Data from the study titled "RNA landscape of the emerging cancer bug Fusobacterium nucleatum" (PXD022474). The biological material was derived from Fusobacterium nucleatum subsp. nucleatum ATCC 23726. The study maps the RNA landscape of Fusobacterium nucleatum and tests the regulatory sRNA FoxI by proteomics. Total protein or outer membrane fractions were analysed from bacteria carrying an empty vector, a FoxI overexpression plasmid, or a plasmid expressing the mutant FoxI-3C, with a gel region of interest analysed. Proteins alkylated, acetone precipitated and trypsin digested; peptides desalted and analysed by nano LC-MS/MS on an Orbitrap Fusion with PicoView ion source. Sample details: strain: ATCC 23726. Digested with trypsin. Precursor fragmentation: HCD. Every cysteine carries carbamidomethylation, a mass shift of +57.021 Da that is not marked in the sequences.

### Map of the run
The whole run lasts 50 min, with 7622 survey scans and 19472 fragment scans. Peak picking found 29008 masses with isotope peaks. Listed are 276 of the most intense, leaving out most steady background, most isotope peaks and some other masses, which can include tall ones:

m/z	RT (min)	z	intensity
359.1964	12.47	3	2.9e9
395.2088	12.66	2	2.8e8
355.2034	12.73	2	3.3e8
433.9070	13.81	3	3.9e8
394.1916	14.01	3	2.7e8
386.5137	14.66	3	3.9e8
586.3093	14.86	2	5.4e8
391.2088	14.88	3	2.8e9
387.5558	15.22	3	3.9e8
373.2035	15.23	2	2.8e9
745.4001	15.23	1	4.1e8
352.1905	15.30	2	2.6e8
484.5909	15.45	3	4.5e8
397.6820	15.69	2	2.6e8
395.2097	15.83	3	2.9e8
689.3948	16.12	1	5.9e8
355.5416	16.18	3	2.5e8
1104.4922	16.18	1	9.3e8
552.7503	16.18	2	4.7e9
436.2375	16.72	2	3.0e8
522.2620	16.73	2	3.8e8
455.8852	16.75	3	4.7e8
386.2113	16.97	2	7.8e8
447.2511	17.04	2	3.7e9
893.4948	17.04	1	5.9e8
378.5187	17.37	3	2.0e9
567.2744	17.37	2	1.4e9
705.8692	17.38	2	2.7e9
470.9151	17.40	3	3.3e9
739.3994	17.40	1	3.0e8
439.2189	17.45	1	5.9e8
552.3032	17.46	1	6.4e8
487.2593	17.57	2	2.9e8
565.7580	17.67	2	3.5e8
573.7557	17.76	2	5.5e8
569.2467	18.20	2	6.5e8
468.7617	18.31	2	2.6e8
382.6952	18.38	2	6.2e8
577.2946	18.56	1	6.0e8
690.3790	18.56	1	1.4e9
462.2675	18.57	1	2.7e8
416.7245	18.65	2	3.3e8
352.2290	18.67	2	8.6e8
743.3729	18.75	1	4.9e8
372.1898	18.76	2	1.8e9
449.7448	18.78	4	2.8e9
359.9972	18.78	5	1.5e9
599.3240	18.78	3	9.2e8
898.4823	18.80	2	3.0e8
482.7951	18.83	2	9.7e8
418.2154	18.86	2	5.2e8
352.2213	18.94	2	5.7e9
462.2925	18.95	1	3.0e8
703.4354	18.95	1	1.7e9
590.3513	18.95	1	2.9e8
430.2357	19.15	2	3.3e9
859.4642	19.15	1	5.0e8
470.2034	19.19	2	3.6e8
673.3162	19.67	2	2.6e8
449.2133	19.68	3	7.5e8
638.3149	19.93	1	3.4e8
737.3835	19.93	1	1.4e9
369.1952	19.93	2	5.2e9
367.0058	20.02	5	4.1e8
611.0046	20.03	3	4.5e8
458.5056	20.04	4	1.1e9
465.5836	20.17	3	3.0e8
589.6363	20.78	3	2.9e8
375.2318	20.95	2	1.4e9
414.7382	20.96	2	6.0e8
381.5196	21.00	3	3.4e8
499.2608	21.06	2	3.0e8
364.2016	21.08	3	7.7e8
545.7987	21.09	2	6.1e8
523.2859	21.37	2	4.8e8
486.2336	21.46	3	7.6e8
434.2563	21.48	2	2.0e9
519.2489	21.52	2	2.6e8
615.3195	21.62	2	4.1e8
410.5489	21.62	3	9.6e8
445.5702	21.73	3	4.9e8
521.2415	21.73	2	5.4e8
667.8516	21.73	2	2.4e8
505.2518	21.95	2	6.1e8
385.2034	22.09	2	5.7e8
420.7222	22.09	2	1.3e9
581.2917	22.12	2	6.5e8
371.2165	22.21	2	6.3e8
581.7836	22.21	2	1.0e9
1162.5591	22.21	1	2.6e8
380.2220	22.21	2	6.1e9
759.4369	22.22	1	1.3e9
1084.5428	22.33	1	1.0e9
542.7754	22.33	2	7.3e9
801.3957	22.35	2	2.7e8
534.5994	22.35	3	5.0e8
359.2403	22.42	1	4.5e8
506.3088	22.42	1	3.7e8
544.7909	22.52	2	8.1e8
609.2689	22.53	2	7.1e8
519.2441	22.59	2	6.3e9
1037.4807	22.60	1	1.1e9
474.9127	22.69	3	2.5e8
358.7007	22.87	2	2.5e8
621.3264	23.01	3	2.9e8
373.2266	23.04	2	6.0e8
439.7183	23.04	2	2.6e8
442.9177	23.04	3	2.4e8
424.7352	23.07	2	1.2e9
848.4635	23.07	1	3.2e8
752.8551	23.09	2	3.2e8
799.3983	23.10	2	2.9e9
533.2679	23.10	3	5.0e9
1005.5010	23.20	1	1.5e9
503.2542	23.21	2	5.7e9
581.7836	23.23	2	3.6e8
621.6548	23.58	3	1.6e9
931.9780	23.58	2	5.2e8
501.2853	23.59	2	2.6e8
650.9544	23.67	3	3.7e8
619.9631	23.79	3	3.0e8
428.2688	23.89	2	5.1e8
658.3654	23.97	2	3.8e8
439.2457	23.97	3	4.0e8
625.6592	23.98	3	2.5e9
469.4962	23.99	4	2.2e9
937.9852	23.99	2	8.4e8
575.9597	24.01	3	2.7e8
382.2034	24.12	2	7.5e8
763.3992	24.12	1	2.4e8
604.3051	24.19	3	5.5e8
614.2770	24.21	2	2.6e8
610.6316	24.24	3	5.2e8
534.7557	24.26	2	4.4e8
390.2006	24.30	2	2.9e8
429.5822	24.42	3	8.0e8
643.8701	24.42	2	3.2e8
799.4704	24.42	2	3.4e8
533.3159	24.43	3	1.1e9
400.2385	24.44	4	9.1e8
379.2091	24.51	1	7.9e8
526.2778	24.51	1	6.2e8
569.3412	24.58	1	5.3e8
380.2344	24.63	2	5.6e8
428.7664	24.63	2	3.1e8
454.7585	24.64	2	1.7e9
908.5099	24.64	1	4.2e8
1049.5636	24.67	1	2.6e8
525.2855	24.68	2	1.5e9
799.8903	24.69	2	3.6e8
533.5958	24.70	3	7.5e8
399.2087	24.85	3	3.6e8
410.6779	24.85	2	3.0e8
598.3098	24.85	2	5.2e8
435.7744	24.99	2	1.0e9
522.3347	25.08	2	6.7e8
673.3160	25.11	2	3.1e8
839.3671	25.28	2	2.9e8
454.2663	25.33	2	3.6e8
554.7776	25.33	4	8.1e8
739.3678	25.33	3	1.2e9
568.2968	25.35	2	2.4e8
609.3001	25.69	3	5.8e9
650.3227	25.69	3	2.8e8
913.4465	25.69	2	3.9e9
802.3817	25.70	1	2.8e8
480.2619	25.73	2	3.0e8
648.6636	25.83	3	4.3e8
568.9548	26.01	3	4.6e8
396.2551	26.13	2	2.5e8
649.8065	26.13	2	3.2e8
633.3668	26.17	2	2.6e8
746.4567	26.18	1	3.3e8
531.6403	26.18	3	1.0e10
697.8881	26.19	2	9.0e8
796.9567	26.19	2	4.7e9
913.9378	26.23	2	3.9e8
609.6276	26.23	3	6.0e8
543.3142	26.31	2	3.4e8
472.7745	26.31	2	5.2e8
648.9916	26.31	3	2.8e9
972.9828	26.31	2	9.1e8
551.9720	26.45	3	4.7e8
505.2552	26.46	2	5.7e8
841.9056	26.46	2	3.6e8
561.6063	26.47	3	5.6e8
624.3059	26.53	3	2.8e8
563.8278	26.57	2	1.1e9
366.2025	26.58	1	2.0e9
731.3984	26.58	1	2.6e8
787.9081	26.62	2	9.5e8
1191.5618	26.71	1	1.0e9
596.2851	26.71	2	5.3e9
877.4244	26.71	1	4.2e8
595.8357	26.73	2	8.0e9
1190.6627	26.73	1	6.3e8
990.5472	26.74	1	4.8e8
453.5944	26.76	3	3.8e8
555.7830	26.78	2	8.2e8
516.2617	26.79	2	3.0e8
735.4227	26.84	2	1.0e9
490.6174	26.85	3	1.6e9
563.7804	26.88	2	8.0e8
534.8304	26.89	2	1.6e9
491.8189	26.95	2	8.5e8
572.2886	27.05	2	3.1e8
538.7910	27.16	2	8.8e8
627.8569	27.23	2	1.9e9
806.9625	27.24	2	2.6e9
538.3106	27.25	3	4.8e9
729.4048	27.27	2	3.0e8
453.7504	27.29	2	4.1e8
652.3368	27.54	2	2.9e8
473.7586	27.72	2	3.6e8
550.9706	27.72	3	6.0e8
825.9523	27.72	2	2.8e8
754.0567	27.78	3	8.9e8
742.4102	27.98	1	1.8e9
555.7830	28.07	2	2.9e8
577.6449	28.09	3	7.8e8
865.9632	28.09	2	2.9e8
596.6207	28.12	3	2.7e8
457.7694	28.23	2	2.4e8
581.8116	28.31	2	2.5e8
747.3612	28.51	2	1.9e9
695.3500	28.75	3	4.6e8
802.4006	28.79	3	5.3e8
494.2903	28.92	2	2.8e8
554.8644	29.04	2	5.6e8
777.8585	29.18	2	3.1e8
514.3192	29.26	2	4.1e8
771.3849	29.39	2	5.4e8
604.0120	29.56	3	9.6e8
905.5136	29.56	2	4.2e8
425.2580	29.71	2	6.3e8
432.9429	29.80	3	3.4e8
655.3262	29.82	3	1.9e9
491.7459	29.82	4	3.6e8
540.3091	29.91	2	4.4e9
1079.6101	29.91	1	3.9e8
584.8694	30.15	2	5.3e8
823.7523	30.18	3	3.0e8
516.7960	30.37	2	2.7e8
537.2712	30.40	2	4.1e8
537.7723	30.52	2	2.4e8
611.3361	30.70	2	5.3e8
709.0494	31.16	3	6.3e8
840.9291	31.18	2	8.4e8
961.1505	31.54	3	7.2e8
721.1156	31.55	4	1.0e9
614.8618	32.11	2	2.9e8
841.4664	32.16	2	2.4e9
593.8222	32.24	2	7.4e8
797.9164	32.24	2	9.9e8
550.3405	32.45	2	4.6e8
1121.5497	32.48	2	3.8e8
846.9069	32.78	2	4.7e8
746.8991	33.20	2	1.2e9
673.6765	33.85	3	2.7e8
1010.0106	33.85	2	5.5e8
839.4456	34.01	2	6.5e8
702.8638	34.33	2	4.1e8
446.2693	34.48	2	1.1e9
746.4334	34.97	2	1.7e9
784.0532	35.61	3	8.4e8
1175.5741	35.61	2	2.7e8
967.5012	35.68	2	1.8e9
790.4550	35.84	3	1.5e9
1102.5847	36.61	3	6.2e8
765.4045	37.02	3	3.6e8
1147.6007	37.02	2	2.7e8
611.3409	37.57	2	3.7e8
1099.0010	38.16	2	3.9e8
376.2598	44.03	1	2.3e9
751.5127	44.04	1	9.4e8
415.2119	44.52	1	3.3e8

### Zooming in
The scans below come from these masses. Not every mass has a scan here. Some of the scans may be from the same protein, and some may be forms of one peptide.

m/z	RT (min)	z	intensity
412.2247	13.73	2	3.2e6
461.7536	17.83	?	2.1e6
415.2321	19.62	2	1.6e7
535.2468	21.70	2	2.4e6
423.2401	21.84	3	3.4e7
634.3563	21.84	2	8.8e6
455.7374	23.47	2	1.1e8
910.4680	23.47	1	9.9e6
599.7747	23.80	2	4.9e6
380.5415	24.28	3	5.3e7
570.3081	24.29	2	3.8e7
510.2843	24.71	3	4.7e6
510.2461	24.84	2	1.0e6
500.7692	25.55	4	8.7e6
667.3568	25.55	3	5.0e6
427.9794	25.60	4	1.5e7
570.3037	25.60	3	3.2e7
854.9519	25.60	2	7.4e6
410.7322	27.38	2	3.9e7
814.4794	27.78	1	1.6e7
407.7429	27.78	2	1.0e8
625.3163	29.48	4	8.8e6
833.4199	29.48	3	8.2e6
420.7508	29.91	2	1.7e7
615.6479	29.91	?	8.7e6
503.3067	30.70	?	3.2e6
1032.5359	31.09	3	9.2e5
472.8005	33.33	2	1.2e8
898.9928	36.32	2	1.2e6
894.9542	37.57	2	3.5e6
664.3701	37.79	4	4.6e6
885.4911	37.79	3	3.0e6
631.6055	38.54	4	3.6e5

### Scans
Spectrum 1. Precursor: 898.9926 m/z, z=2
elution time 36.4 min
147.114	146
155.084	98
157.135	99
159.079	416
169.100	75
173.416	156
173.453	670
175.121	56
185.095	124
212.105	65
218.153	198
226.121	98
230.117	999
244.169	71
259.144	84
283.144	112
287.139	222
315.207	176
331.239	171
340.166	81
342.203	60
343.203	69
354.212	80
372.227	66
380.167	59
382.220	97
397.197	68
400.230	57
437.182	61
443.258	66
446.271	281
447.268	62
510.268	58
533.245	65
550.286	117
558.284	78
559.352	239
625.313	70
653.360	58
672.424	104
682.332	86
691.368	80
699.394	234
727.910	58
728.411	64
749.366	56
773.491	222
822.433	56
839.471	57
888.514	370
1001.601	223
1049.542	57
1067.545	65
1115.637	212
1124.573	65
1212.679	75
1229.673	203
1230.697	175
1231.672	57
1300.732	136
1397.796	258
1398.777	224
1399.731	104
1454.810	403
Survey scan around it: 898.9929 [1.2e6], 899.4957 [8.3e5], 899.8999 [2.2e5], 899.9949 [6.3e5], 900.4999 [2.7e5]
Best candidate: TGAIGPANNLDTLLDLAK (99%)
From: Glycosyltransferase, group 1 family protein (HMPREF0397_1952, D5RFG7)
Identified fragments: {"y1": 147.11, "y2": 218.15, "y3": 331.24, "y4": 446.27, "y5": 559.35, "y7": 773.49, "y8": 888.51, "y9": 1001.60, "y10": 1115.64, "y11": 1229.67, "y12": 1300.73, "y13": 1397.80, "y13++": 699.39, "y14": 1454.81, "y14++": 727.91, "b2": 159.08, "b3": 230.12, "b4": 343.20, "b5": 400.23, "y11-NH3": 1212.68, "y17-H2O++": 839.47, "b3-H2O": 212.11, "b5-H2O": 382.22, "a4": 315.21, "a5": 372.23, "int GP": 155.08, "int PA": 169.10, "int GPA": 226.12, "int PAN": 283.14, "int GPAN": 340.17, "int LDTL": 443.26, "y14++ iso1": 728.41}

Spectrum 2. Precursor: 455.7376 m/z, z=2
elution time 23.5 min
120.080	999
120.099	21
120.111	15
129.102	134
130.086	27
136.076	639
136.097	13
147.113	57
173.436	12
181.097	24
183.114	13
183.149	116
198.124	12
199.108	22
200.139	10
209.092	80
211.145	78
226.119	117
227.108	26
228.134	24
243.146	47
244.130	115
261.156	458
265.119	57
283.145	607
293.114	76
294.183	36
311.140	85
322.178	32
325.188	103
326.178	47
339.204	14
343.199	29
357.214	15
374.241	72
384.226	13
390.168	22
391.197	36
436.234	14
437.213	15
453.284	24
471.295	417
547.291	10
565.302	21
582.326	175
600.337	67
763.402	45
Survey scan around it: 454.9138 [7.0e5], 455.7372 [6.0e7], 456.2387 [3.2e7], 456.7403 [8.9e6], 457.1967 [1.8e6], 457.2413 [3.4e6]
Best candidate: FYEPINK (99%)
From: Glycosyltransferase, group 1 family protein (HMPREF0397_1952, D5RFG7)
Identified fragments: {"y1": 147.11, "y2": 261.16, "y3": 374.24, "y4": 471.30, "y5": 600.34, "y6": 763.40, "b2": 311.14, "y1-H2O": 129.10, "y1-NH3": 130.09, "y2-H2O": 243.15, "y2-NH3": 244.13, "y3-NH3": 357.21, "y4-H2O": 453.28, "y5-H2O": 582.33, "a2": 283.15, "int PI-CO": 183.15, "int IN-CO": 200.14, "int PI": 211.15, "int IN": 228.13, "int YE-CO": 265.12, "int YE": 293.11, "int PIN": 325.19, "int YEP": 390.17, "Imm-F": 120.08, "Imm-Y": 136.08}

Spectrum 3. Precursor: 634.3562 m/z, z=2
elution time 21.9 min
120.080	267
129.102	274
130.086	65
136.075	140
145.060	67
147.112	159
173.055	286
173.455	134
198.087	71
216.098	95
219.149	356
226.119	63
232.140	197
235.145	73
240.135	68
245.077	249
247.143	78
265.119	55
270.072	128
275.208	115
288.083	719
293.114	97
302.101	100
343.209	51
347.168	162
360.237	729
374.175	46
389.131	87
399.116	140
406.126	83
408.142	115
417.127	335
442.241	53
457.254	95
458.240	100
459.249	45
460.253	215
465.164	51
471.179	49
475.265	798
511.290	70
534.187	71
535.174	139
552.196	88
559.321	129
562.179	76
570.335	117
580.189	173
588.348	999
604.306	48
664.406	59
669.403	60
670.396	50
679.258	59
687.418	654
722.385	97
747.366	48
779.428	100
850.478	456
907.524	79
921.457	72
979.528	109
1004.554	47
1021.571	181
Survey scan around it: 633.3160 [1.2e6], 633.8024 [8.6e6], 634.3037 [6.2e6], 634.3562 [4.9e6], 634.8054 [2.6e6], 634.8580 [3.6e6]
Best candidate: FVNKDLFEKK (90%)
From: N-acetyl sugar amidotransferase (HMPREF0397_1941, D5RFF6)
Identified fragments: {"y1": 147.11, "y2": 275.21, "y5": 664.41, "y6": 779.43, "y7": 907.52, "y8": 1021.57, "y8++": 511.29, "b2": 247.14, "b5": 604.31, "y1-H2O": 129.10, "y1-NH3": 130.09, "y8-NH3": 1004.55, "a2": 219.15, "Imm-F": 120.08}

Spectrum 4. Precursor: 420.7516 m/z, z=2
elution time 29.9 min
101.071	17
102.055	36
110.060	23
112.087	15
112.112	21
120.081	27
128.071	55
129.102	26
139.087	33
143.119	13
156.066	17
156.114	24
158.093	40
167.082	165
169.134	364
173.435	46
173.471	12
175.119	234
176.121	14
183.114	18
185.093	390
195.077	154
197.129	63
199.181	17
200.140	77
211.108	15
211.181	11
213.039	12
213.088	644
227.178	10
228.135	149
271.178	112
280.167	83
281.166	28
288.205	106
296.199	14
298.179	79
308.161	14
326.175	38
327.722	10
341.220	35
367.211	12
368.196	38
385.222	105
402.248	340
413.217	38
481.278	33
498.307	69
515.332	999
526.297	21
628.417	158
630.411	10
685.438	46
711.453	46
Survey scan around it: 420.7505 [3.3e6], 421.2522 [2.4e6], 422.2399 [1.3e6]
Best candidate: [Delta:H(2)C(2)]-EGILNIR (85%)
From: Glycosyltransferase, group 1 family protein (HMPREF0397_1952, D5RFG7)
Identified fragments: {"y1": 175.12, "y2": 288.21, "y3": 402.25, "y4": 515.33, "y5": 628.42, "y6": 685.44, "b1": 156.07, "b2": 213.09, "b3": 326.18, "y1-NH3": 158.09, "y2-NH3": 271.18, "y3-NH3": 385.22, "y4-NH3": 498.31, "b2-H2O": 195.08, "b3-H2O": 308.16, "a1": 128.07, "a2": 185.09, "a3": 298.18, "int IL-CO": 199.18, "int LN-CO": 200.14, "int IL": 227.18, "int LN": 228.14, "int ILN": 341.22, "Imm-E": 102.06, "Imm-R-NH3": 112.09, "y1 iso1": 176.12}

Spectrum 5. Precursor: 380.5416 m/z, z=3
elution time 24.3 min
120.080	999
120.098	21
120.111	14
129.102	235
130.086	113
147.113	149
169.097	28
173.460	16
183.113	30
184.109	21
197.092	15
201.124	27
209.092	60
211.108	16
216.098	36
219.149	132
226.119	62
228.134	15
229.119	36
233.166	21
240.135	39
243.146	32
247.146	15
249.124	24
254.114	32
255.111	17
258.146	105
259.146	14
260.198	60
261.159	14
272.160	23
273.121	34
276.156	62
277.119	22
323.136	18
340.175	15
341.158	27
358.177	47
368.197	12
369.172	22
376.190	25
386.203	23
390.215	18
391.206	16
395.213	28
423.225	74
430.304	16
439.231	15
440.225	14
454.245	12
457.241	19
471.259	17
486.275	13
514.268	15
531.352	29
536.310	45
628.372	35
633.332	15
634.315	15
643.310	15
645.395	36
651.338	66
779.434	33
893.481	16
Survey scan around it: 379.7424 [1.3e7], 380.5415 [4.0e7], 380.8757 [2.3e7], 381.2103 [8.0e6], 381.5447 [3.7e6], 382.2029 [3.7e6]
Relative to scan 3, this peptide measures about 128.09 Da lighter. Shared peaks include that scan's b2 and y1. Shifted by that mass: that scan's y5 to 536.31 (y4 here), y6 to 651.34 (y5 here), y7 to 779.43 (y6 here), y8 to 893.48 (y7 here).
Best candidate: FVNKDLFEK (99%)
From: N-acetyl sugar amidotransferase (HMPREF0397_1941, D5RFF6)
Identified fragments: {"y1": 147.11, "y2": 276.16, "y3": 423.23, "y4": 536.31, "y5": 651.34, "y6": 779.43, "y7": 893.48, "b2": 247.15, "y1-H2O": 129.10, "y1-NH3": 130.09, "y2-H2O": 258.15, "y5-H2O": 633.33, "y5-NH3": 634.32, "a2": 219.15, "int DL-CO": 201.12, "int DL": 229.12, "int LF-CO": 233.17, "int NK": 243.15, "int FE-CO": 249.12, "int LF": 261.16, "int FE": 277.12, "int DLF": 376.19, "int VNKD": 457.24, "int NKDL": 471.26, "Imm-F": 120.08}

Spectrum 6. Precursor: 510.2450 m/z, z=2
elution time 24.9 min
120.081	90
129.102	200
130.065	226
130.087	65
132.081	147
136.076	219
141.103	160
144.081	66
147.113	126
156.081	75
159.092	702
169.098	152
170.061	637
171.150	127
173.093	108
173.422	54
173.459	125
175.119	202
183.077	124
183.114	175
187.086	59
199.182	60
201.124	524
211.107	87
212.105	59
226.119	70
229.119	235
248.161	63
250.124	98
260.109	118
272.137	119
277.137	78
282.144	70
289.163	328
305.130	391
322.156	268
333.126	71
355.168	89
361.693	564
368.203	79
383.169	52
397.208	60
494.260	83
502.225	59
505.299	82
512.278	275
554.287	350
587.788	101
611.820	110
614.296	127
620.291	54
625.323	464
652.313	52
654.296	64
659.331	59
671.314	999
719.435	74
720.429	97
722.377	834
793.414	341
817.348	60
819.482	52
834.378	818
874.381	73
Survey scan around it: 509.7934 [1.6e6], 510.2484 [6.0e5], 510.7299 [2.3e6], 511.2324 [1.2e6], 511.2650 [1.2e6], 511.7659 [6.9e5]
Best candidate: unidentified

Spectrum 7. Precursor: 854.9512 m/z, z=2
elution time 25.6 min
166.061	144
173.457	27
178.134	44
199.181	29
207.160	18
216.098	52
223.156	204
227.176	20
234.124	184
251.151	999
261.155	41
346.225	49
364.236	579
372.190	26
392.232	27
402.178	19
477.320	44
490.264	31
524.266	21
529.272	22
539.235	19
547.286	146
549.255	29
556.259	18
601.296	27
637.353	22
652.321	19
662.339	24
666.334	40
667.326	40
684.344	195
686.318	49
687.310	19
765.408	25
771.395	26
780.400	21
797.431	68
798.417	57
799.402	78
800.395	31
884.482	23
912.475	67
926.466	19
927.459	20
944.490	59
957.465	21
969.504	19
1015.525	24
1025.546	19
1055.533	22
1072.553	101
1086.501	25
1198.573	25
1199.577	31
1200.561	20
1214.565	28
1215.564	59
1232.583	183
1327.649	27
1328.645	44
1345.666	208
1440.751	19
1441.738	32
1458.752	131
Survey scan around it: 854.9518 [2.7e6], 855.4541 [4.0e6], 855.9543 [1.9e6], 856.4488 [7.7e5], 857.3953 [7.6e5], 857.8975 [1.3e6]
Best candidate: LHIICGAFLHGTQNK (99%)
From: Glycosyltransferase, group 1 family protein (HMPREF0397_1952, D5RFG7)
Identified fragments: {"y2": 261.16, "y4": 490.26, "y5": 547.29, "y6": 684.34, "y7": 797.43, "y8": 944.49, "y9": 1015.53, "y10": 1072.55, "y11": 1232.58, "y12": 1345.67, "y13": 1458.75, "y14++": 798.42, "b2": 251.15, "b3": 364.24, "b4": 477.32, "b5": 637.35, "b7": 765.41, "b8": 912.48, "b9": 1025.55, "y3-NH3": 372.19, "y5-H2O": 529.27, "y6-H2O": 666.33, "y6-NH3": 667.33, "y7-NH3": 780.40, "y8-H2O": 926.47, "y8-NH3": 927.46, "y10-NH3": 1055.53, "y11-H2O": 1214.57, "y11-NH3": 1215.56, "y12-H2O": 1327.65, "y12-NH3": 1328.65, "y13-H2O": 1440.75, "y13-NH3": 1441.74, "b3-H2O": 346.23, "a2": 223.16, "a8": 884.48, "int II-CO": 199.18, "int II": 227.18, "int ICGA": 402.18, "int HIIC": 524.27}

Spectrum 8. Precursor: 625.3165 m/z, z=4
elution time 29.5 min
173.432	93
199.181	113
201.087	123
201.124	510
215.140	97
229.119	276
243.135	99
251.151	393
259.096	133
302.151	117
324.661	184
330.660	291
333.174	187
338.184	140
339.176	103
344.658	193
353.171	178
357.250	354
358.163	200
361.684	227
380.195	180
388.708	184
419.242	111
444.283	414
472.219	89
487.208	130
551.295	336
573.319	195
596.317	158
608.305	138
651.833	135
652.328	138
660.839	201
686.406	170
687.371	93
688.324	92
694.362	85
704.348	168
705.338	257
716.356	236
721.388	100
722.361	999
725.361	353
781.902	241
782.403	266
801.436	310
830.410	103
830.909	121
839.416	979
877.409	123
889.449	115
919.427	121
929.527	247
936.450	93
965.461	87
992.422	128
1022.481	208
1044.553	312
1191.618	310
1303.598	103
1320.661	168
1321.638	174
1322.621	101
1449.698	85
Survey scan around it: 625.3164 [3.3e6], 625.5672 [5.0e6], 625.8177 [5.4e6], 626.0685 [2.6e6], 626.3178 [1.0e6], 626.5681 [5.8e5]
Best candidate: LHSVNNGVDLEEFDKDIESPIK (99%)
From: Glycosyltransferase, group 1 family protein (HMPREF0397_1952, D5RFG7)
Identified fragments: {"y3": 357.25, "y4": 444.28, "y5": 573.32, "y6": 686.41, "y7": 801.44, "y8": 929.53, "y9": 1044.55, "y10": 1191.62, "y10++": 596.32, "y11": 1320.66, "y11++": 660.84, "y12": 1449.70, "y12++": 725.36, "y13++": 781.90, "y14++": 839.42, "b2": 251.15, "b3": 338.18, "b5": 551.30, "b6++": 333.17, "b7": 722.36, "b7++": 361.68, "b9": 936.45, "y11-H2O++": 651.83, "y11-NH3++": 652.33, "y12-H2O++": 716.36, "y14-H2O++": 830.41, "y14-NH3++": 830.91, "y17-H2O++": 965.46, "y18-H2O++": 1022.48, "b4-H2O": 419.24, "b6-NH3++": 324.66, "b7-H2O": 704.35, "b7-NH3": 705.34, "b7-NH3++": 353.17, "b9-NH3": 919.43, "a7": 694.36, "int DL-CO": 201.12, "int LE-CO": 215.14, "int DL": 229.12, "int LE": 243.14, "int DLE": 358.16, "y13++ iso1": 782.40}

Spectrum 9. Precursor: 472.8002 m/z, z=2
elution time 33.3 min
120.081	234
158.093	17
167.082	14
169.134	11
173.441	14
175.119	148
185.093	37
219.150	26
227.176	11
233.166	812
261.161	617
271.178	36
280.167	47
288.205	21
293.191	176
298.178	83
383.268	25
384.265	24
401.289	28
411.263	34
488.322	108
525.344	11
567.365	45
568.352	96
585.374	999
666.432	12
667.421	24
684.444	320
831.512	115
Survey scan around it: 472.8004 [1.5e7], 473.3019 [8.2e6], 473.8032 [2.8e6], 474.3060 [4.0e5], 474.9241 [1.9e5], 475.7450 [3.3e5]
Best candidate: IFVPSLLR (99%)
From: Glycosyltransferase, group 1 family protein (HMPREF0397_1952, D5RFG7)
Identified fragments: {"y1": 175.12, "y2": 288.21, "y3": 401.29, "y4": 488.32, "y5": 585.37, "y5++": 293.19, "y6": 684.44, "y7": 831.51, "b2": 261.16, "y1-NH3": 158.09, "y2-NH3": 271.18, "y3-NH3": 384.27, "y5-H2O": 567.37, "y5-NH3": 568.35, "y6-H2O": 666.43, "y6-NH3": 667.42, "a2": 233.17, "int PS-H2O": 167.08, "int PS": 185.09, "int LL": 227.18, "int PSL-H2O": 280.17, "int PSL": 298.18, "int PSLL": 411.26, "Imm-F": 120.08}

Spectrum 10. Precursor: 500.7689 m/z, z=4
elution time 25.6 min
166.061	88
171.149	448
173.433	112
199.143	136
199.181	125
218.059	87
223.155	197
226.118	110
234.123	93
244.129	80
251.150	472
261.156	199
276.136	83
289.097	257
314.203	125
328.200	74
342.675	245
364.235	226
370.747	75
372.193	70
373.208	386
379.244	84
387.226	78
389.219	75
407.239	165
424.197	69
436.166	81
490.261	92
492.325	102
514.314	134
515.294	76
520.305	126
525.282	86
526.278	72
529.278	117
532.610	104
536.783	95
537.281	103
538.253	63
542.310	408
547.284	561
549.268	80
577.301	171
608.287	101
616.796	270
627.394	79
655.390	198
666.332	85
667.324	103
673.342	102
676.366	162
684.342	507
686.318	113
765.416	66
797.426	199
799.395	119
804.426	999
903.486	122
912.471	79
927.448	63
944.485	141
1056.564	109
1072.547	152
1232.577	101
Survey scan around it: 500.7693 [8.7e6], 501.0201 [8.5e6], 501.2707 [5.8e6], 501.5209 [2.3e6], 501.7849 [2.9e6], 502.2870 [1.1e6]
Against scan 7, the neutral mass is about 291.16 Da heavier. Shared peaks include scan 7's y2, y4, y5, y6, y7, y8, y10 and y11. Moved by the same mass: scan 7's b2 to 542.31 (b4 here), b3 to 655.39 (b5 here), b7 to 1056.56 (b9 here).
Best candidate: YKLHIICGAFLHGTQNK (99%)
From: Glycosyltransferase, group 1 family protein (HMPREF0397_1952, D5RFG7)
Identified fragments: {"y2": 261.16, "y3": 389.22, "y4": 490.26, "y5": 547.28, "y6": 684.34, "y6++": 342.68, "y7": 797.43, "y8": 944.49, "y10": 1072.55, "y10++": 536.78, "y11": 1232.58, "y11++": 616.80, "y12++": 673.34, "y14+++": 532.61, "b4": 542.31, "b5": 655.39, "b5++": 328.20, "b9": 1056.56, "y2-NH3": 244.13, "y3-NH3": 372.19, "y5-H2O": 529.28, "y6-H2O": 666.33, "y6-NH3": 667.32, "y11-NH3++": 608.29, "b4-NH3": 525.28, "a4": 514.31, "a5": 627.39, "int CG": 218.06, "int LH-CO": 223.16, "int LH": 251.15, "int GAF": 276.14, "int CGA": 289.10, "int LHI": 364.24, "int KLH": 379.24, "int HGTQ": 424.20, "int CGAF": 436.17, "int KLHI": 492.33, "y10++ iso1": 537.28}

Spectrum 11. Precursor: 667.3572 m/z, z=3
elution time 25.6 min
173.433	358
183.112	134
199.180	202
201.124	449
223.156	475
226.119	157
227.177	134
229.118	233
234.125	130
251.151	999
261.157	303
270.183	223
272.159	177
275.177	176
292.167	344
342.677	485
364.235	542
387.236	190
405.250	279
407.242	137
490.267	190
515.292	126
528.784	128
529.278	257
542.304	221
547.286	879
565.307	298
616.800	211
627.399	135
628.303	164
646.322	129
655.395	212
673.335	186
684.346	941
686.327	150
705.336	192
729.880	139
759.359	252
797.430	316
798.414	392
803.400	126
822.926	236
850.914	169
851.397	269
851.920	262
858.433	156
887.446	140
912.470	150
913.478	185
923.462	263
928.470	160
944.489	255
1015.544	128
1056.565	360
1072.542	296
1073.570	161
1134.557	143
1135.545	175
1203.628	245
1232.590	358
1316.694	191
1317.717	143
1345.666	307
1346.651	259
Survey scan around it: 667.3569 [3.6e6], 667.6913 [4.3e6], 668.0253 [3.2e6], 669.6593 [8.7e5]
Same neutral mass as scan 10, at another charge and at about the same time. Recurring here: that scan's y6, y6++, y7, y8, y10, y11, y11++ and y12++.
Best candidate: YKLHIICGAFLHGTQNK (99%)
From: Glycosyltransferase, group 1 family protein (HMPREF0397_1952, D5RFG7)
Identified fragments: {"y2": 261.16, "y4": 490.27, "y5": 547.29, "y6": 684.35, "y6++": 342.68, "y7": 797.43, "y8": 944.49, "y9": 1015.54, "y10": 1072.54, "y11": 1232.59, "y11++": 616.80, "y12": 1345.67, "y12++": 673.34, "y13++": 729.88, "y14++": 798.41, "b2": 292.17, "b3": 405.25, "b4": 542.30, "b5": 655.40, "b9": 1056.57, "b9++": 528.78, "b10": 1203.63, "y5-H2O": 529.28, "b3-H2O": 387.24, "a5": 627.40, "int II-CO": 199.18, "int LH-CO": 223.16, "int II": 227.18, "int LH": 251.15, "int LHI": 364.24}

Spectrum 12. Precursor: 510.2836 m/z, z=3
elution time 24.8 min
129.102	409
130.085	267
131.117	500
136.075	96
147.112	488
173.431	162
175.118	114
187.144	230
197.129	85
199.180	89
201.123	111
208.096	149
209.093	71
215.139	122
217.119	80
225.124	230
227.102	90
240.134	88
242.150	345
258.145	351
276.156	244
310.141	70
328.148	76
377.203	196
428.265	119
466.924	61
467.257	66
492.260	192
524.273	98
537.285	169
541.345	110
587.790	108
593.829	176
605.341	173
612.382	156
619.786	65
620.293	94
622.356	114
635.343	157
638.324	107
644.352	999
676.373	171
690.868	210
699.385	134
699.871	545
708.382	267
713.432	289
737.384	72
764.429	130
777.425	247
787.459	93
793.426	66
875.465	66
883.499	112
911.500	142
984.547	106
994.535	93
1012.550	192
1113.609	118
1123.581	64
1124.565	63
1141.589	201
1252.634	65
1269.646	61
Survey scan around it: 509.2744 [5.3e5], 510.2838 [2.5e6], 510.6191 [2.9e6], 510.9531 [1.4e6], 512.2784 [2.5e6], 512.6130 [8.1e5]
Best candidate: LQKAKAENEEQLK (90%)
From: Autotransporter beta-domain protein (HMPREF3221_01577, A0A133NRD1)
Identified fragments: {"y1": 147.11, "y11++": 644.35, "y12++": 708.38, "b2": 242.15, "b8": 883.50, "b9": 1012.55, "b10": 1141.59, "b11": 1269.65, "y1-H2O": 129.10, "y1-NH3": 130.09, "y11-H2O++": 635.34, "y12-H2O++": 699.39, "y12-NH3++": 699.87, "b2-NH3": 225.12, "b9-H2O": 994.54, "b10-H2O": 1123.58, "b10-NH3": 1124.57, "b11-NH3": 1252.63, "a9": 984.55}

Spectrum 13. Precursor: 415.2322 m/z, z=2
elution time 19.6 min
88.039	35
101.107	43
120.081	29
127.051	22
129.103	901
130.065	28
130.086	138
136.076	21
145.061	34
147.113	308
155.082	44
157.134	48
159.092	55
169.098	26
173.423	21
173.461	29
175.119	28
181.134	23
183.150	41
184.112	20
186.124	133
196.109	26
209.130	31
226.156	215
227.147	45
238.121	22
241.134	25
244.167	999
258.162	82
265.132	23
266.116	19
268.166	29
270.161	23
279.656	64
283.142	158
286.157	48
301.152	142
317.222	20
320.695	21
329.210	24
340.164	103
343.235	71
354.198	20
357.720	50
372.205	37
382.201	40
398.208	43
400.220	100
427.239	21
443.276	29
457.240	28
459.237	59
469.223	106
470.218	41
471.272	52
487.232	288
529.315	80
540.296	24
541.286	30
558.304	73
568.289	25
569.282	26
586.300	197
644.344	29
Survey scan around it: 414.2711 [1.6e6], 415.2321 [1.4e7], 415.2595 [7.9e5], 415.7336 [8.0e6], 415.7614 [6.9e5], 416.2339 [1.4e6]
Best candidate: DGKWVPK (99%)
From: N-acetyl sugar amidotransferase (HMPREF0397_1941, D5RFF6)
Identified fragments: {"y1": 147.11, "y2": 244.17, "y3": 343.24, "y4": 529.32, "y5++": 329.21, "y6++": 357.72, "b3": 301.15, "b4": 487.23, "b5": 586.30, "y1-H2O": 129.10, "y1-NH3": 130.09, "y2-H2O": 226.16, "y5-NH3++": 320.70, "b3-H2O": 283.14, "b4-H2O": 469.22, "b5-H2O": 568.29, "a1": 88.04, "a2": 145.06, "a4": 459.24, "a5": 558.30, "int GK": 186.12, "int WV-CO": 258.16, "int WV": 286.16, "int GKW": 372.21, "int GKWV": 471.27, "Imm-K": 101.11, "Imm-W": 159.09}

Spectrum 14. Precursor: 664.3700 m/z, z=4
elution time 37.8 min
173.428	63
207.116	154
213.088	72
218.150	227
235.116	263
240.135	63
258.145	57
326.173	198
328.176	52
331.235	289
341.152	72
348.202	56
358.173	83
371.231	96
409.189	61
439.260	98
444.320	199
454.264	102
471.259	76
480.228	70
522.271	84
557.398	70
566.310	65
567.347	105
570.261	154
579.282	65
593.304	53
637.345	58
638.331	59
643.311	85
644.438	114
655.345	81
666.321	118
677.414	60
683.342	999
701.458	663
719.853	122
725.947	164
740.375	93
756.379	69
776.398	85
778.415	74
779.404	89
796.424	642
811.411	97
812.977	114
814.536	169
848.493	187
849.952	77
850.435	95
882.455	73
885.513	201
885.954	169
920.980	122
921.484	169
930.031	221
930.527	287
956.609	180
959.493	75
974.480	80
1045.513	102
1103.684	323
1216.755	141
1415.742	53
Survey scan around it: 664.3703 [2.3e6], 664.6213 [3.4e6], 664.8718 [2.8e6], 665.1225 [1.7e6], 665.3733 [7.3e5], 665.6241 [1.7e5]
Best candidate: NDKPDLIYASSPHLFAALGSLILAK (99%)
From: Glycosyltransferase, group 1 family protein (HMPREF0397_1952, D5RFG7)
Identified fragments: {"y2": 218.15, "y3": 331.24, "y4": 444.32, "y5": 557.40, "y6": 644.44, "y7": 701.46, "y8": 814.54, "y10": 956.61, "y11": 1103.68, "y12": 1216.76, "y13++": 677.41, "y14++": 725.95, "y16++": 812.98, "y17++": 848.49, "y18++": 930.03, "b3": 358.17, "b5": 570.26, "b6": 683.34, "b7": 796.42, "b8": 959.49, "b13++": 719.85, "b14++": 776.40, "b17++": 920.98, "b3-NH3": 341.15, "b6-NH3": 666.32, "b7-H2O": 778.42, "b7-NH3": 779.40, "a6": 655.35, "int PD": 213.09, "int LGS-H2O": 240.14, "int LGS": 258.15, "int PDL": 326.17, "int PHL": 348.20, "int LGSL": 371.23, "int PHLFA": 566.31, "int PHLFAA": 637.35, "b17++ iso1": 921.48, "y18++ iso1": 930.53}

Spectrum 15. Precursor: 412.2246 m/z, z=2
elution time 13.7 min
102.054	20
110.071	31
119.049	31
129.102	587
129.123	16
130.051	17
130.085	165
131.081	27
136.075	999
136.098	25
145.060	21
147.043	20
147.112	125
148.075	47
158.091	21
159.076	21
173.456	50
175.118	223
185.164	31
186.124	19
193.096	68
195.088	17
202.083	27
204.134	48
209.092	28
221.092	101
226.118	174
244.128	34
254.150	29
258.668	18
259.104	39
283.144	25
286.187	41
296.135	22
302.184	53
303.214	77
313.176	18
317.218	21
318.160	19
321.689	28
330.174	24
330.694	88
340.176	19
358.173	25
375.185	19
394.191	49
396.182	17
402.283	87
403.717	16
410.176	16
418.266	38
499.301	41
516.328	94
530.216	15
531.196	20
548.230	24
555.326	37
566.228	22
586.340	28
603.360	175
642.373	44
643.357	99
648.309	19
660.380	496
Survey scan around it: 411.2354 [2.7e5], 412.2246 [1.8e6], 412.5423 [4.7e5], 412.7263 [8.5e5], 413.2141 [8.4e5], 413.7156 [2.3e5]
Best candidate: YGSNVKR (99%)
From: Glycosyltransferase, group 1 family protein (HMPREF0397_1952, D5RFG7)
Identified fragments: {"y1": 175.12, "y2": 303.21, "y3": 402.28, "y4": 516.33, "y4++": 258.67, "y5": 603.36, "y5++": 302.18, "y6": 660.38, "y6++": 330.69, "b2": 221.09, "y1-NH3": 158.09, "y2-NH3": 286.19, "y4-NH3": 499.30, "y5-NH3": 586.34, "y6-H2O": 642.37, "y6-NH3": 643.36, "y6-H2O++": 321.69, "a2": 193.10, "prec-NH3++": 403.72, "int GS": 145.06, "int SN": 202.08, "int GSN": 259.10, "int GSNV": 358.17, "Imm-Y": 136.08}

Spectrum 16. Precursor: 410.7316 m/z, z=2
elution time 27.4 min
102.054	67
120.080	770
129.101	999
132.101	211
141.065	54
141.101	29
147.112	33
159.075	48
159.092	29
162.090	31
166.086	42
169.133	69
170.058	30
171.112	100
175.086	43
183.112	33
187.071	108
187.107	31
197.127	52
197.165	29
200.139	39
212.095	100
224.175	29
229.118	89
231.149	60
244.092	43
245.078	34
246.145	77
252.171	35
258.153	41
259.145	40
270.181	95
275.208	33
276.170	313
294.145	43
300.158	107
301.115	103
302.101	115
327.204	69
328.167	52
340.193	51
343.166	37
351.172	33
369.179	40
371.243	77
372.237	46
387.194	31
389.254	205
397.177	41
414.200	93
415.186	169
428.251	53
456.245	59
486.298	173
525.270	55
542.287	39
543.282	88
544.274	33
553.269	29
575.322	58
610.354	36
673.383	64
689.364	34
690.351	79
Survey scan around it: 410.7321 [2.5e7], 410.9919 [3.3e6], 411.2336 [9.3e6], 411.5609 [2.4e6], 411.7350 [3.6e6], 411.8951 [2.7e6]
Best candidate: FKIGENI (95%)
From: N-acetyl sugar amidotransferase (HMPREF0397_1941, D5RFF6)
Identified fragments: {"y1": 132.10, "y2": 246.15, "y6": 673.38, "b2": 276.17, "b3": 389.25, "b5": 575.32, "b6": 689.36, "y2-NH3": 229.12, "y4-H2O": 414.20, "y4-NH3": 415.19, "b2-NH3": 259.15, "b3-H2O": 371.24, "int GEN": 301.12, "int KIGE": 428.25, "Imm-E": 102.05, "Imm-F": 120.08}

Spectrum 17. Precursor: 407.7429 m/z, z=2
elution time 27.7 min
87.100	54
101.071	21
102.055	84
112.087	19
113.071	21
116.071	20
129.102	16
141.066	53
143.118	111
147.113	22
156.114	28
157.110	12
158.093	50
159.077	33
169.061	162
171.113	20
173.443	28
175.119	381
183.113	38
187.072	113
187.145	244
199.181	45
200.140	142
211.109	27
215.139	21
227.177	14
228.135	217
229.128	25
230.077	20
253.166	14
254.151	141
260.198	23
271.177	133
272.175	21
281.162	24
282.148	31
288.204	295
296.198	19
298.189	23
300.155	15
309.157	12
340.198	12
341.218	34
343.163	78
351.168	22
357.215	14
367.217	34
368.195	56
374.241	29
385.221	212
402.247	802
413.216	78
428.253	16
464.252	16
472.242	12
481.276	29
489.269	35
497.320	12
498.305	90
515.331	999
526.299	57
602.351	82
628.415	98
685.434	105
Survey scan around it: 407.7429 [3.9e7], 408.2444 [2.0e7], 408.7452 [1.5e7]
Compared with scan 4, this peptide measures about 26.02 Da lighter. The peaks in common include scan 4's y1, y2, y3, y4, y5 and y6. Moved by the same mass: scan 4's b2 to 187.07, b3 to 300.16.
Best candidate: EGILNIR (99%)
From: Glycosyltransferase, group 1 family protein (HMPREF0397_1952, D5RFG7)
Identified fragments: {"y1": 175.12, "y2": 288.20, "y3": 402.25, "y4": 515.33, "y5": 628.42, "y6": 685.43, "b2": 187.07, "b3": 300.16, "y1-H2O": 157.11, "y1-NH3": 158.09, "y2-NH3": 271.18, "y3-NH3": 385.22, "y4-H2O": 497.32, "y4-NH3": 498.31, "b2-H2O": 169.06, "b3-H2O": 282.15, "a1": 102.06, "a2": 159.08, "int GI-CO": 143.12, "int GI": 171.11, "int IL-CO": 199.18, "int LN-CO": 200.14, "int IL": 227.18, "int LN": 228.14, "int ILN": 341.22, "Imm-R-NH3": 112.09}

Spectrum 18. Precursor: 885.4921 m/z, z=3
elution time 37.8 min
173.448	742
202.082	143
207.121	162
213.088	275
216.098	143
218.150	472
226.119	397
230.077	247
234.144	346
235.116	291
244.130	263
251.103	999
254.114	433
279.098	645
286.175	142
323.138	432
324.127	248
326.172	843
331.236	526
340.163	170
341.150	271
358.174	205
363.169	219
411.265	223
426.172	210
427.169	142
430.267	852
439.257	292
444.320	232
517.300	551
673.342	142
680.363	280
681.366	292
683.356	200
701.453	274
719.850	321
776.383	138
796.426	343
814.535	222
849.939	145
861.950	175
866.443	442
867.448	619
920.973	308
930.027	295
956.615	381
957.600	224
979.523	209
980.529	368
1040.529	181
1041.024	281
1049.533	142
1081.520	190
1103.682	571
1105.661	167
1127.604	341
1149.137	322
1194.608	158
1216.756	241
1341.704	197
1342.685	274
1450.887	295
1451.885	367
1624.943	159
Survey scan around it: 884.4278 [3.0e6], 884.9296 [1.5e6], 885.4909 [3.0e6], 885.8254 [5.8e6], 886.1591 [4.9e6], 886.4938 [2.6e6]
Same neutral mass as scan 14, in a different charge state and at about the same time. The peaks in common include scan 14's y3, y4, y7, y8, y10, y11, y12 and y18++.
Best candidate: NDKPDLIYASSPHLFAALGSLILAK (99%)
From: Glycosyltransferase, group 1 family protein (HMPREF0397_1952, D5RFG7)
Identified fragments: {"y2": 218.15, "y3": 331.24, "y4": 444.32, "y7": 701.45, "y8": 814.54, "y10": 956.62, "y11": 1103.68, "y12": 1216.76, "y14": 1450.89, "y16": 1624.94, "y18++": 930.03, "y22++": 1149.14, "b2": 230.08, "b3": 358.17, "b7": 796.43, "b13++": 719.85, "b14++": 776.38, "b15++": 849.94, "b17++": 920.97, "b20++": 1049.53, "b3-H2O": 340.16, "b3-NH3": 341.15, "b20-H2O++": 1040.53, "b20-NH3++": 1041.02, "a2": 202.08, "int PDL": 326.17, "int PDLI": 439.26, "y14 iso1": 1451.89}
Likely interfering peptide: DYFSQFIWYSPVSK, charge 2, m/z 883.93; its peaks: y2 234.14, b2 279.10, y4 430.27, y5 517.30, y6 680.36, y7 866.44, y8 979.52

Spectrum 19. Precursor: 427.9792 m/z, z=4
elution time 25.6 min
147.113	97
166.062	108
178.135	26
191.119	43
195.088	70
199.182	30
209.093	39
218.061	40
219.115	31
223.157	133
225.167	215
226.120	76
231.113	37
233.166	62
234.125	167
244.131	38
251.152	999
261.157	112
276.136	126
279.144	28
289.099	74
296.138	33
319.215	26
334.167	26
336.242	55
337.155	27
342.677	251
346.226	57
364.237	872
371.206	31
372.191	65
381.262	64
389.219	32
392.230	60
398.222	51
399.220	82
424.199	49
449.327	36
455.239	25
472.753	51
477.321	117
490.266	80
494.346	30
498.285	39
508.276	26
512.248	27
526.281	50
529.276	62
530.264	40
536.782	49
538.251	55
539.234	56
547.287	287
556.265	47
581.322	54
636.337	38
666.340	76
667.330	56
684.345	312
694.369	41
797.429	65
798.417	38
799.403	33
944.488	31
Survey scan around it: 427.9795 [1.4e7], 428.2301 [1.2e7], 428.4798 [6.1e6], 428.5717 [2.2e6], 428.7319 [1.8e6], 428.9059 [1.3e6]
The same neutral mass as scan 7, at another charge and at about the same time. Shared peaks include scan 7's b4, y2, y4, y5, y6, y7, y8 and y14++.
Best candidate: LHIICGAFLHGTQNK (99%)
From: Glycosyltransferase, group 1 family protein (HMPREF0397_1952, D5RFG7)
Identified fragments: {"y1": 147.11, "y2": 261.16, "y3": 389.22, "y4": 490.27, "y5": 547.29, "y6": 684.35, "y6++": 342.68, "y7": 797.43, "y7++": 399.22, "y8": 944.49, "y8++": 472.75, "y9++": 508.28, "y10++": 536.78, "y14++": 798.42, "b2": 251.15, "b3": 364.24, "b4": 477.32, "b6": 694.37, "y2-NH3": 244.13, "y3-H2O": 371.21, "y3-NH3": 372.19, "y5-H2O": 529.28, "y5-NH3": 530.26, "y6-H2O": 666.34, "y6-NH3++": 334.17, "b3-H2O": 346.23, "a2": 223.16, "a3": 336.24, "a4": 449.33, "int AF-CO": 191.12, "int HG": 195.09, "int CG": 218.06, "int AF": 219.12, "int GAF": 276.14, "int CGA": 289.10, "int HGT": 296.14, "int FLH": 398.22, "int HGTQ": 424.20}

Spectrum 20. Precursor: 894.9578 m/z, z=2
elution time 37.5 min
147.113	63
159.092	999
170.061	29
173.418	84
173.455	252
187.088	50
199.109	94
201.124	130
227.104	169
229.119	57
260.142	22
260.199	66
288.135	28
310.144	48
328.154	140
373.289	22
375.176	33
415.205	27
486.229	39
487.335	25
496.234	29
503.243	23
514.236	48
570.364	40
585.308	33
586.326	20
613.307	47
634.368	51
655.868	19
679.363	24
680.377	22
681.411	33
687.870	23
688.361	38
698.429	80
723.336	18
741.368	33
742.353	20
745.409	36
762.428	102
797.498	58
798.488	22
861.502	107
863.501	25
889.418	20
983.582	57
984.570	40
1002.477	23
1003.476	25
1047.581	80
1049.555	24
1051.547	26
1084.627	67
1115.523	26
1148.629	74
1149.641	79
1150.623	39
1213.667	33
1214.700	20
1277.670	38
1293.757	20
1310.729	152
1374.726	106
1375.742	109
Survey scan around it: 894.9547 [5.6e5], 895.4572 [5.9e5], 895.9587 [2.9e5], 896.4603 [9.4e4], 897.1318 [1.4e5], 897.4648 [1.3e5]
Best candidate: DLWPETWVQM[Oxidation]NIIK (99%)
From: Glycosyltransferase, group 1 family protein (HMPREF0397_1952, D5RFG7)
Identified fragments: {"y1": 147.11, "y2": 260.20, "y3": 373.29, "y4": 487.34, "y5": 634.37, "y6": 762.43, "y7": 861.50, "y8": 1047.58, "y9": 1148.63, "y10": 1277.67, "y11": 1374.73, "y11++": 687.87, "b2": 229.12, "b3": 415.21, "b6": 742.35, "y6-CH4SO": 698.43, "y6-NH3": 745.41, "y7-CH4SO": 797.50, "y8-CH4SO": 983.58, "y9-CH4SO": 1084.63, "y10-CH4SO": 1213.67, "y11-CH4SO": 1310.73, "y11-CH4SO++": 655.87, "y11-NH3++": 679.36, "a2": 201.12, "int PE-CO": 199.11, "int PE": 227.10, "int PET-H2O": 310.14, "int PET": 328.15, "int VQM[Oxidation]": 375.18, "int WPET": 514.24, "int PETWV": 613.31, "int PETWVQ": 741.37, "Imm-W": 159.09, "y9 iso1": 1149.64}

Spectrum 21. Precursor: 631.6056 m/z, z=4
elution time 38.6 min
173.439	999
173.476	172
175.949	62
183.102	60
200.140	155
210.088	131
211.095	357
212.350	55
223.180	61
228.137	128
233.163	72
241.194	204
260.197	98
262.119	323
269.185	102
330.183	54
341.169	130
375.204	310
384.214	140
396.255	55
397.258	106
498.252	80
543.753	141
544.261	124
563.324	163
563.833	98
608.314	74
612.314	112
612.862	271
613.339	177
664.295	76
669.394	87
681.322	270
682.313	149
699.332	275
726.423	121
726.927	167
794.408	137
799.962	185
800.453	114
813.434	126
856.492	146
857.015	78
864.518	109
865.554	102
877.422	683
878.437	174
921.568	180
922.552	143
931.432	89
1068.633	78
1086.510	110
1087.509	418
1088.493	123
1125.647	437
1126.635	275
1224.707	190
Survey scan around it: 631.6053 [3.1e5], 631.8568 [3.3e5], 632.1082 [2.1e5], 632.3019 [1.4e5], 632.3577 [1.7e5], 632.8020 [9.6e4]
Best candidate: [Acetyl]-LIDNNSIIFNIVGFGPLKEHLK (85%)
From: Glycosyltransferase, group 1 family protein (HMPREF0397_1952, D5RFG7)
Identified fragments: {"y2": 260.20, "y3": 397.26, "y7": 864.52, "y8": 921.57, "y9": 1068.63, "y10": 1125.65, "y10++": 563.32, "y11": 1224.71, "y11++": 612.86, "y12++": 669.39, "y13++": 726.42, "y14++": 799.96, "y15++": 856.49, "b2": 269.19, "b3": 384.21, "b4": 498.25, "b6": 699.33, "b6-H2O": 681.32, "b6-NH3": 682.31, "b7-H2O": 794.41, "a2": 241.19, "int GFG": 262.12, "int IFN": 375.20, "y13++ iso1": 726.93}

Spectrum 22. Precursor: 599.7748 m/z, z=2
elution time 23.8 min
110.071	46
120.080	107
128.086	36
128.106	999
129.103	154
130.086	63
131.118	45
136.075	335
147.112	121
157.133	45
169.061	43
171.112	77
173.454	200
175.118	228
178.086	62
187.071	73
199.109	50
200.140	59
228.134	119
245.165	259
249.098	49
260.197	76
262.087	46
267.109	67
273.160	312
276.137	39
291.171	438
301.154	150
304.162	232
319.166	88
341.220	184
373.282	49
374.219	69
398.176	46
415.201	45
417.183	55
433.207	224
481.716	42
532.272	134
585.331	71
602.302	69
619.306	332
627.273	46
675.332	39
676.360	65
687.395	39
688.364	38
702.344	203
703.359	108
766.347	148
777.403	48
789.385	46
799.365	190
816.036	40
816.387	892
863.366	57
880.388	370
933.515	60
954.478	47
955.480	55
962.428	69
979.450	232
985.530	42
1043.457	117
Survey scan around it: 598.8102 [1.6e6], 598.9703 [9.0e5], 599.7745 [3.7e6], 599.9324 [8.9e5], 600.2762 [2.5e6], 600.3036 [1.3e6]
Best candidate: [Acetyl]-LYNM[Oxidation]SVEER (85%)
From: Glycosyltransferase, group 1 family protein (HMPREF0397_1952, D5RFG7)
Identified fragments: {"y1": 175.12, "y2": 304.16, "y4": 532.27, "y5": 619.31, "y7": 880.39, "y8": 1043.46, "b2": 319.17, "b3": 433.21, "b6": 766.35, "y6-CH4SO": 702.34, "y7-CH4SO": 816.39, "y7-NH3": 863.37, "y8-CH4SO": 979.45, "b2-H2O": 301.15, "b3-H2O": 415.20, "a1": 128.11, "a2": 291.17, "int NM[Oxidation]": 262.09, "Imm-Y": 136.08}

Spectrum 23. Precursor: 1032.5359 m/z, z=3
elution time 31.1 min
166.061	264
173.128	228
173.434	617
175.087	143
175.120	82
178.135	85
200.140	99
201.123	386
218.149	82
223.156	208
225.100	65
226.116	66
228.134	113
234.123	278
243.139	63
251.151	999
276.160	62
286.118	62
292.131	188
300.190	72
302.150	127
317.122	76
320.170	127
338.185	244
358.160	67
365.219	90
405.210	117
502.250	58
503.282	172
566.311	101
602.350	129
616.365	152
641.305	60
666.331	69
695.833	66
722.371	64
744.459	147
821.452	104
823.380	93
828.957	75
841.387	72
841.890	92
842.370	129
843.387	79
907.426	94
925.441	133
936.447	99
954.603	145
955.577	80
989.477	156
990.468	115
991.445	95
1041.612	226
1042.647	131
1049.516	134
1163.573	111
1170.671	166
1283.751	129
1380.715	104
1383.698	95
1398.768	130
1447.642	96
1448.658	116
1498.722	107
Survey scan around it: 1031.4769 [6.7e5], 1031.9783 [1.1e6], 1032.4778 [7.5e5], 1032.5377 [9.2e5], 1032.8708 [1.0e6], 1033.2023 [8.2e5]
Compared with scan 8, this peptide measures about 597.35 Da heavier. The peaks in common include scan 8's b2, b3, b7 and b9. Moved by the same mass: that scan's y3 to 954.60 (y8 here), y4 to 1041.61 (y9 here), y5 to 1170.67 (y10 here), y6 to 1283.75 (y11 here), y7 to 1398.77 (y12 here).
Best candidate: LHSVNNGVDLEEFDKDIESPIKLNLEK (99%)
From: Glycosyltransferase, group 1 family protein (HMPREF0397_1952, D5RFG7)
Identified fragments: {"y2": 276.16, "y4": 503.28, "y5": 616.37, "y6": 744.46, "y8": 954.60, "y9": 1041.61, "y10": 1170.67, "y11": 1283.75, "y12": 1398.77, "y14++": 821.45, "b2": 251.15, "b3": 338.19, "b7": 722.37, "b9": 936.45, "y4-H2O++": 243.14, "b3-H2O": 320.17, "a2": 223.16, "int DLE": 358.16}

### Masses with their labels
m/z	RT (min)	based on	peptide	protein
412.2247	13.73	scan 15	YGSNVKR	Glycosyltransferase, group 1 family protein (D5RFG7)
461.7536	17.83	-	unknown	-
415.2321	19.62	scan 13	DGKWVPK	N-acetyl sugar amidotransferase (D5RFF6)
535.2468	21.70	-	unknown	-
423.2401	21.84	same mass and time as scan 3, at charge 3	FVNKDLFEKK	N-acetyl sugar amidotransferase (D5RFF6)
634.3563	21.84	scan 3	FVNKDLFEKK	N-acetyl sugar amidotransferase (D5RFF6)
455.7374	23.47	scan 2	FYEPINK	Glycosyltransferase, group 1 family protein (D5RFG7)
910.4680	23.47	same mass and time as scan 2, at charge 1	FYEPINK	Glycosyltransferase, group 1 family protein (D5RFG7)
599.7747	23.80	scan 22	[Acetyl]-LYNM[Oxidation]SVEER	Glycosyltransferase, group 1 family protein (D5RFG7)
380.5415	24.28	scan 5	FVNKDLFEK	N-acetyl sugar amidotransferase (D5RFF6)
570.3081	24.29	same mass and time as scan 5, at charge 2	FVNKDLFEK	N-acetyl sugar amidotransferase (D5RFF6)
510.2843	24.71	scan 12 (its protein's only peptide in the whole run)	LQKAKAENEEQLK	Autotransporter beta-domain protein (A0A133NRD1) (rests on one peptide)
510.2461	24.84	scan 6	unknown	-
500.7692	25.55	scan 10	YKLHIICGAFLHGTQNK	Glycosyltransferase, group 1 family protein (D5RFG7)
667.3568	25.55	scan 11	YKLHIICGAFLHGTQNK	Glycosyltransferase, group 1 family protein (D5RFG7)
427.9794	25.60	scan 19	LHIICGAFLHGTQNK	Glycosyltransferase, group 1 family protein (D5RFG7)
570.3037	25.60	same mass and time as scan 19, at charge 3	LHIICGAFLHGTQNK	Glycosyltransferase, group 1 family protein (D5RFG7)
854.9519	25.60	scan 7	LHIICGAFLHGTQNK	Glycosyltransferase, group 1 family protein (D5RFG7)
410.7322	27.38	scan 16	FKIGENI	N-acetyl sugar amidotransferase (D5RFF6)
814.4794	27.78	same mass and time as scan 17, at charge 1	EGILNIR	Glycosyltransferase, group 1 family protein (D5RFG7)
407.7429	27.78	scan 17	EGILNIR	Glycosyltransferase, group 1 family protein (D5RFG7)
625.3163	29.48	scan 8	LHSVNNGVDLEEFDKDIESPIK	Glycosyltransferase, group 1 family protein (D5RFG7)
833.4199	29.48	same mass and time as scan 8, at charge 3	LHSVNNGVDLEEFDKDIESPIK	Glycosyltransferase, group 1 family protein (D5RFG7)
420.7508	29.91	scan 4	[Delta:H(2)C(2)]-EGILNIR	Glycosyltransferase, group 1 family protein (D5RFG7)
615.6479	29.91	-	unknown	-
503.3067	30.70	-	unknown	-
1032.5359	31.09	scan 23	LHSVNNGVDLEEFDKDIESPIKLNLEK	Glycosyltransferase, group 1 family protein (D5RFG7)
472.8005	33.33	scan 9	IFVPSLLR	Glycosyltransferase, group 1 family protein (D5RFG7)
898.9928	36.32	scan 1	TGAIGPANNLDTLLDLAK	Glycosyltransferase, group 1 family protein (D5RFG7)
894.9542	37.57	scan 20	DLWPETWVQM[Oxidation]NIIK	Glycosyltransferase, group 1 family protein (D5RFG7)
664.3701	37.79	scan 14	NDKPDLIYASSPHLFAALGSLILAK	Glycosyltransferase, group 1 family protein (D5RFG7)
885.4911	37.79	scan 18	NDKPDLIYASSPHLFAALGSLILAK	Glycosyltransferase, group 1 family protein (D5RFG7)
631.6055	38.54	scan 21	[Acetyl]-LIDNNSIIFNIVGFGPLKEHLK	Glycosyltransferase, group 1 family protein (D5RFG7)

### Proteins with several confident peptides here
- Scans 1, 2, 4, 7, 8, 9, 10, 11, 14, 15, 17, 18, 19, 20, 21, 22 and 23: 13 peptides of Glycosyltransferase, group 1 family protein (HMPREF0397_1952, D5RFG7). These scans cover residues 35-51, 77-83, 102-126, 138-151, 194-220, 226-265, 271-292 and 361-369 of its 403 residues.
- Scans 3, 5, 13 and 16: 4 peptides of N-acetyl sugar amidotransferase (HMPREF0397_1941, D5RFF6). These scans cover residues 351-374 of its 374 residues.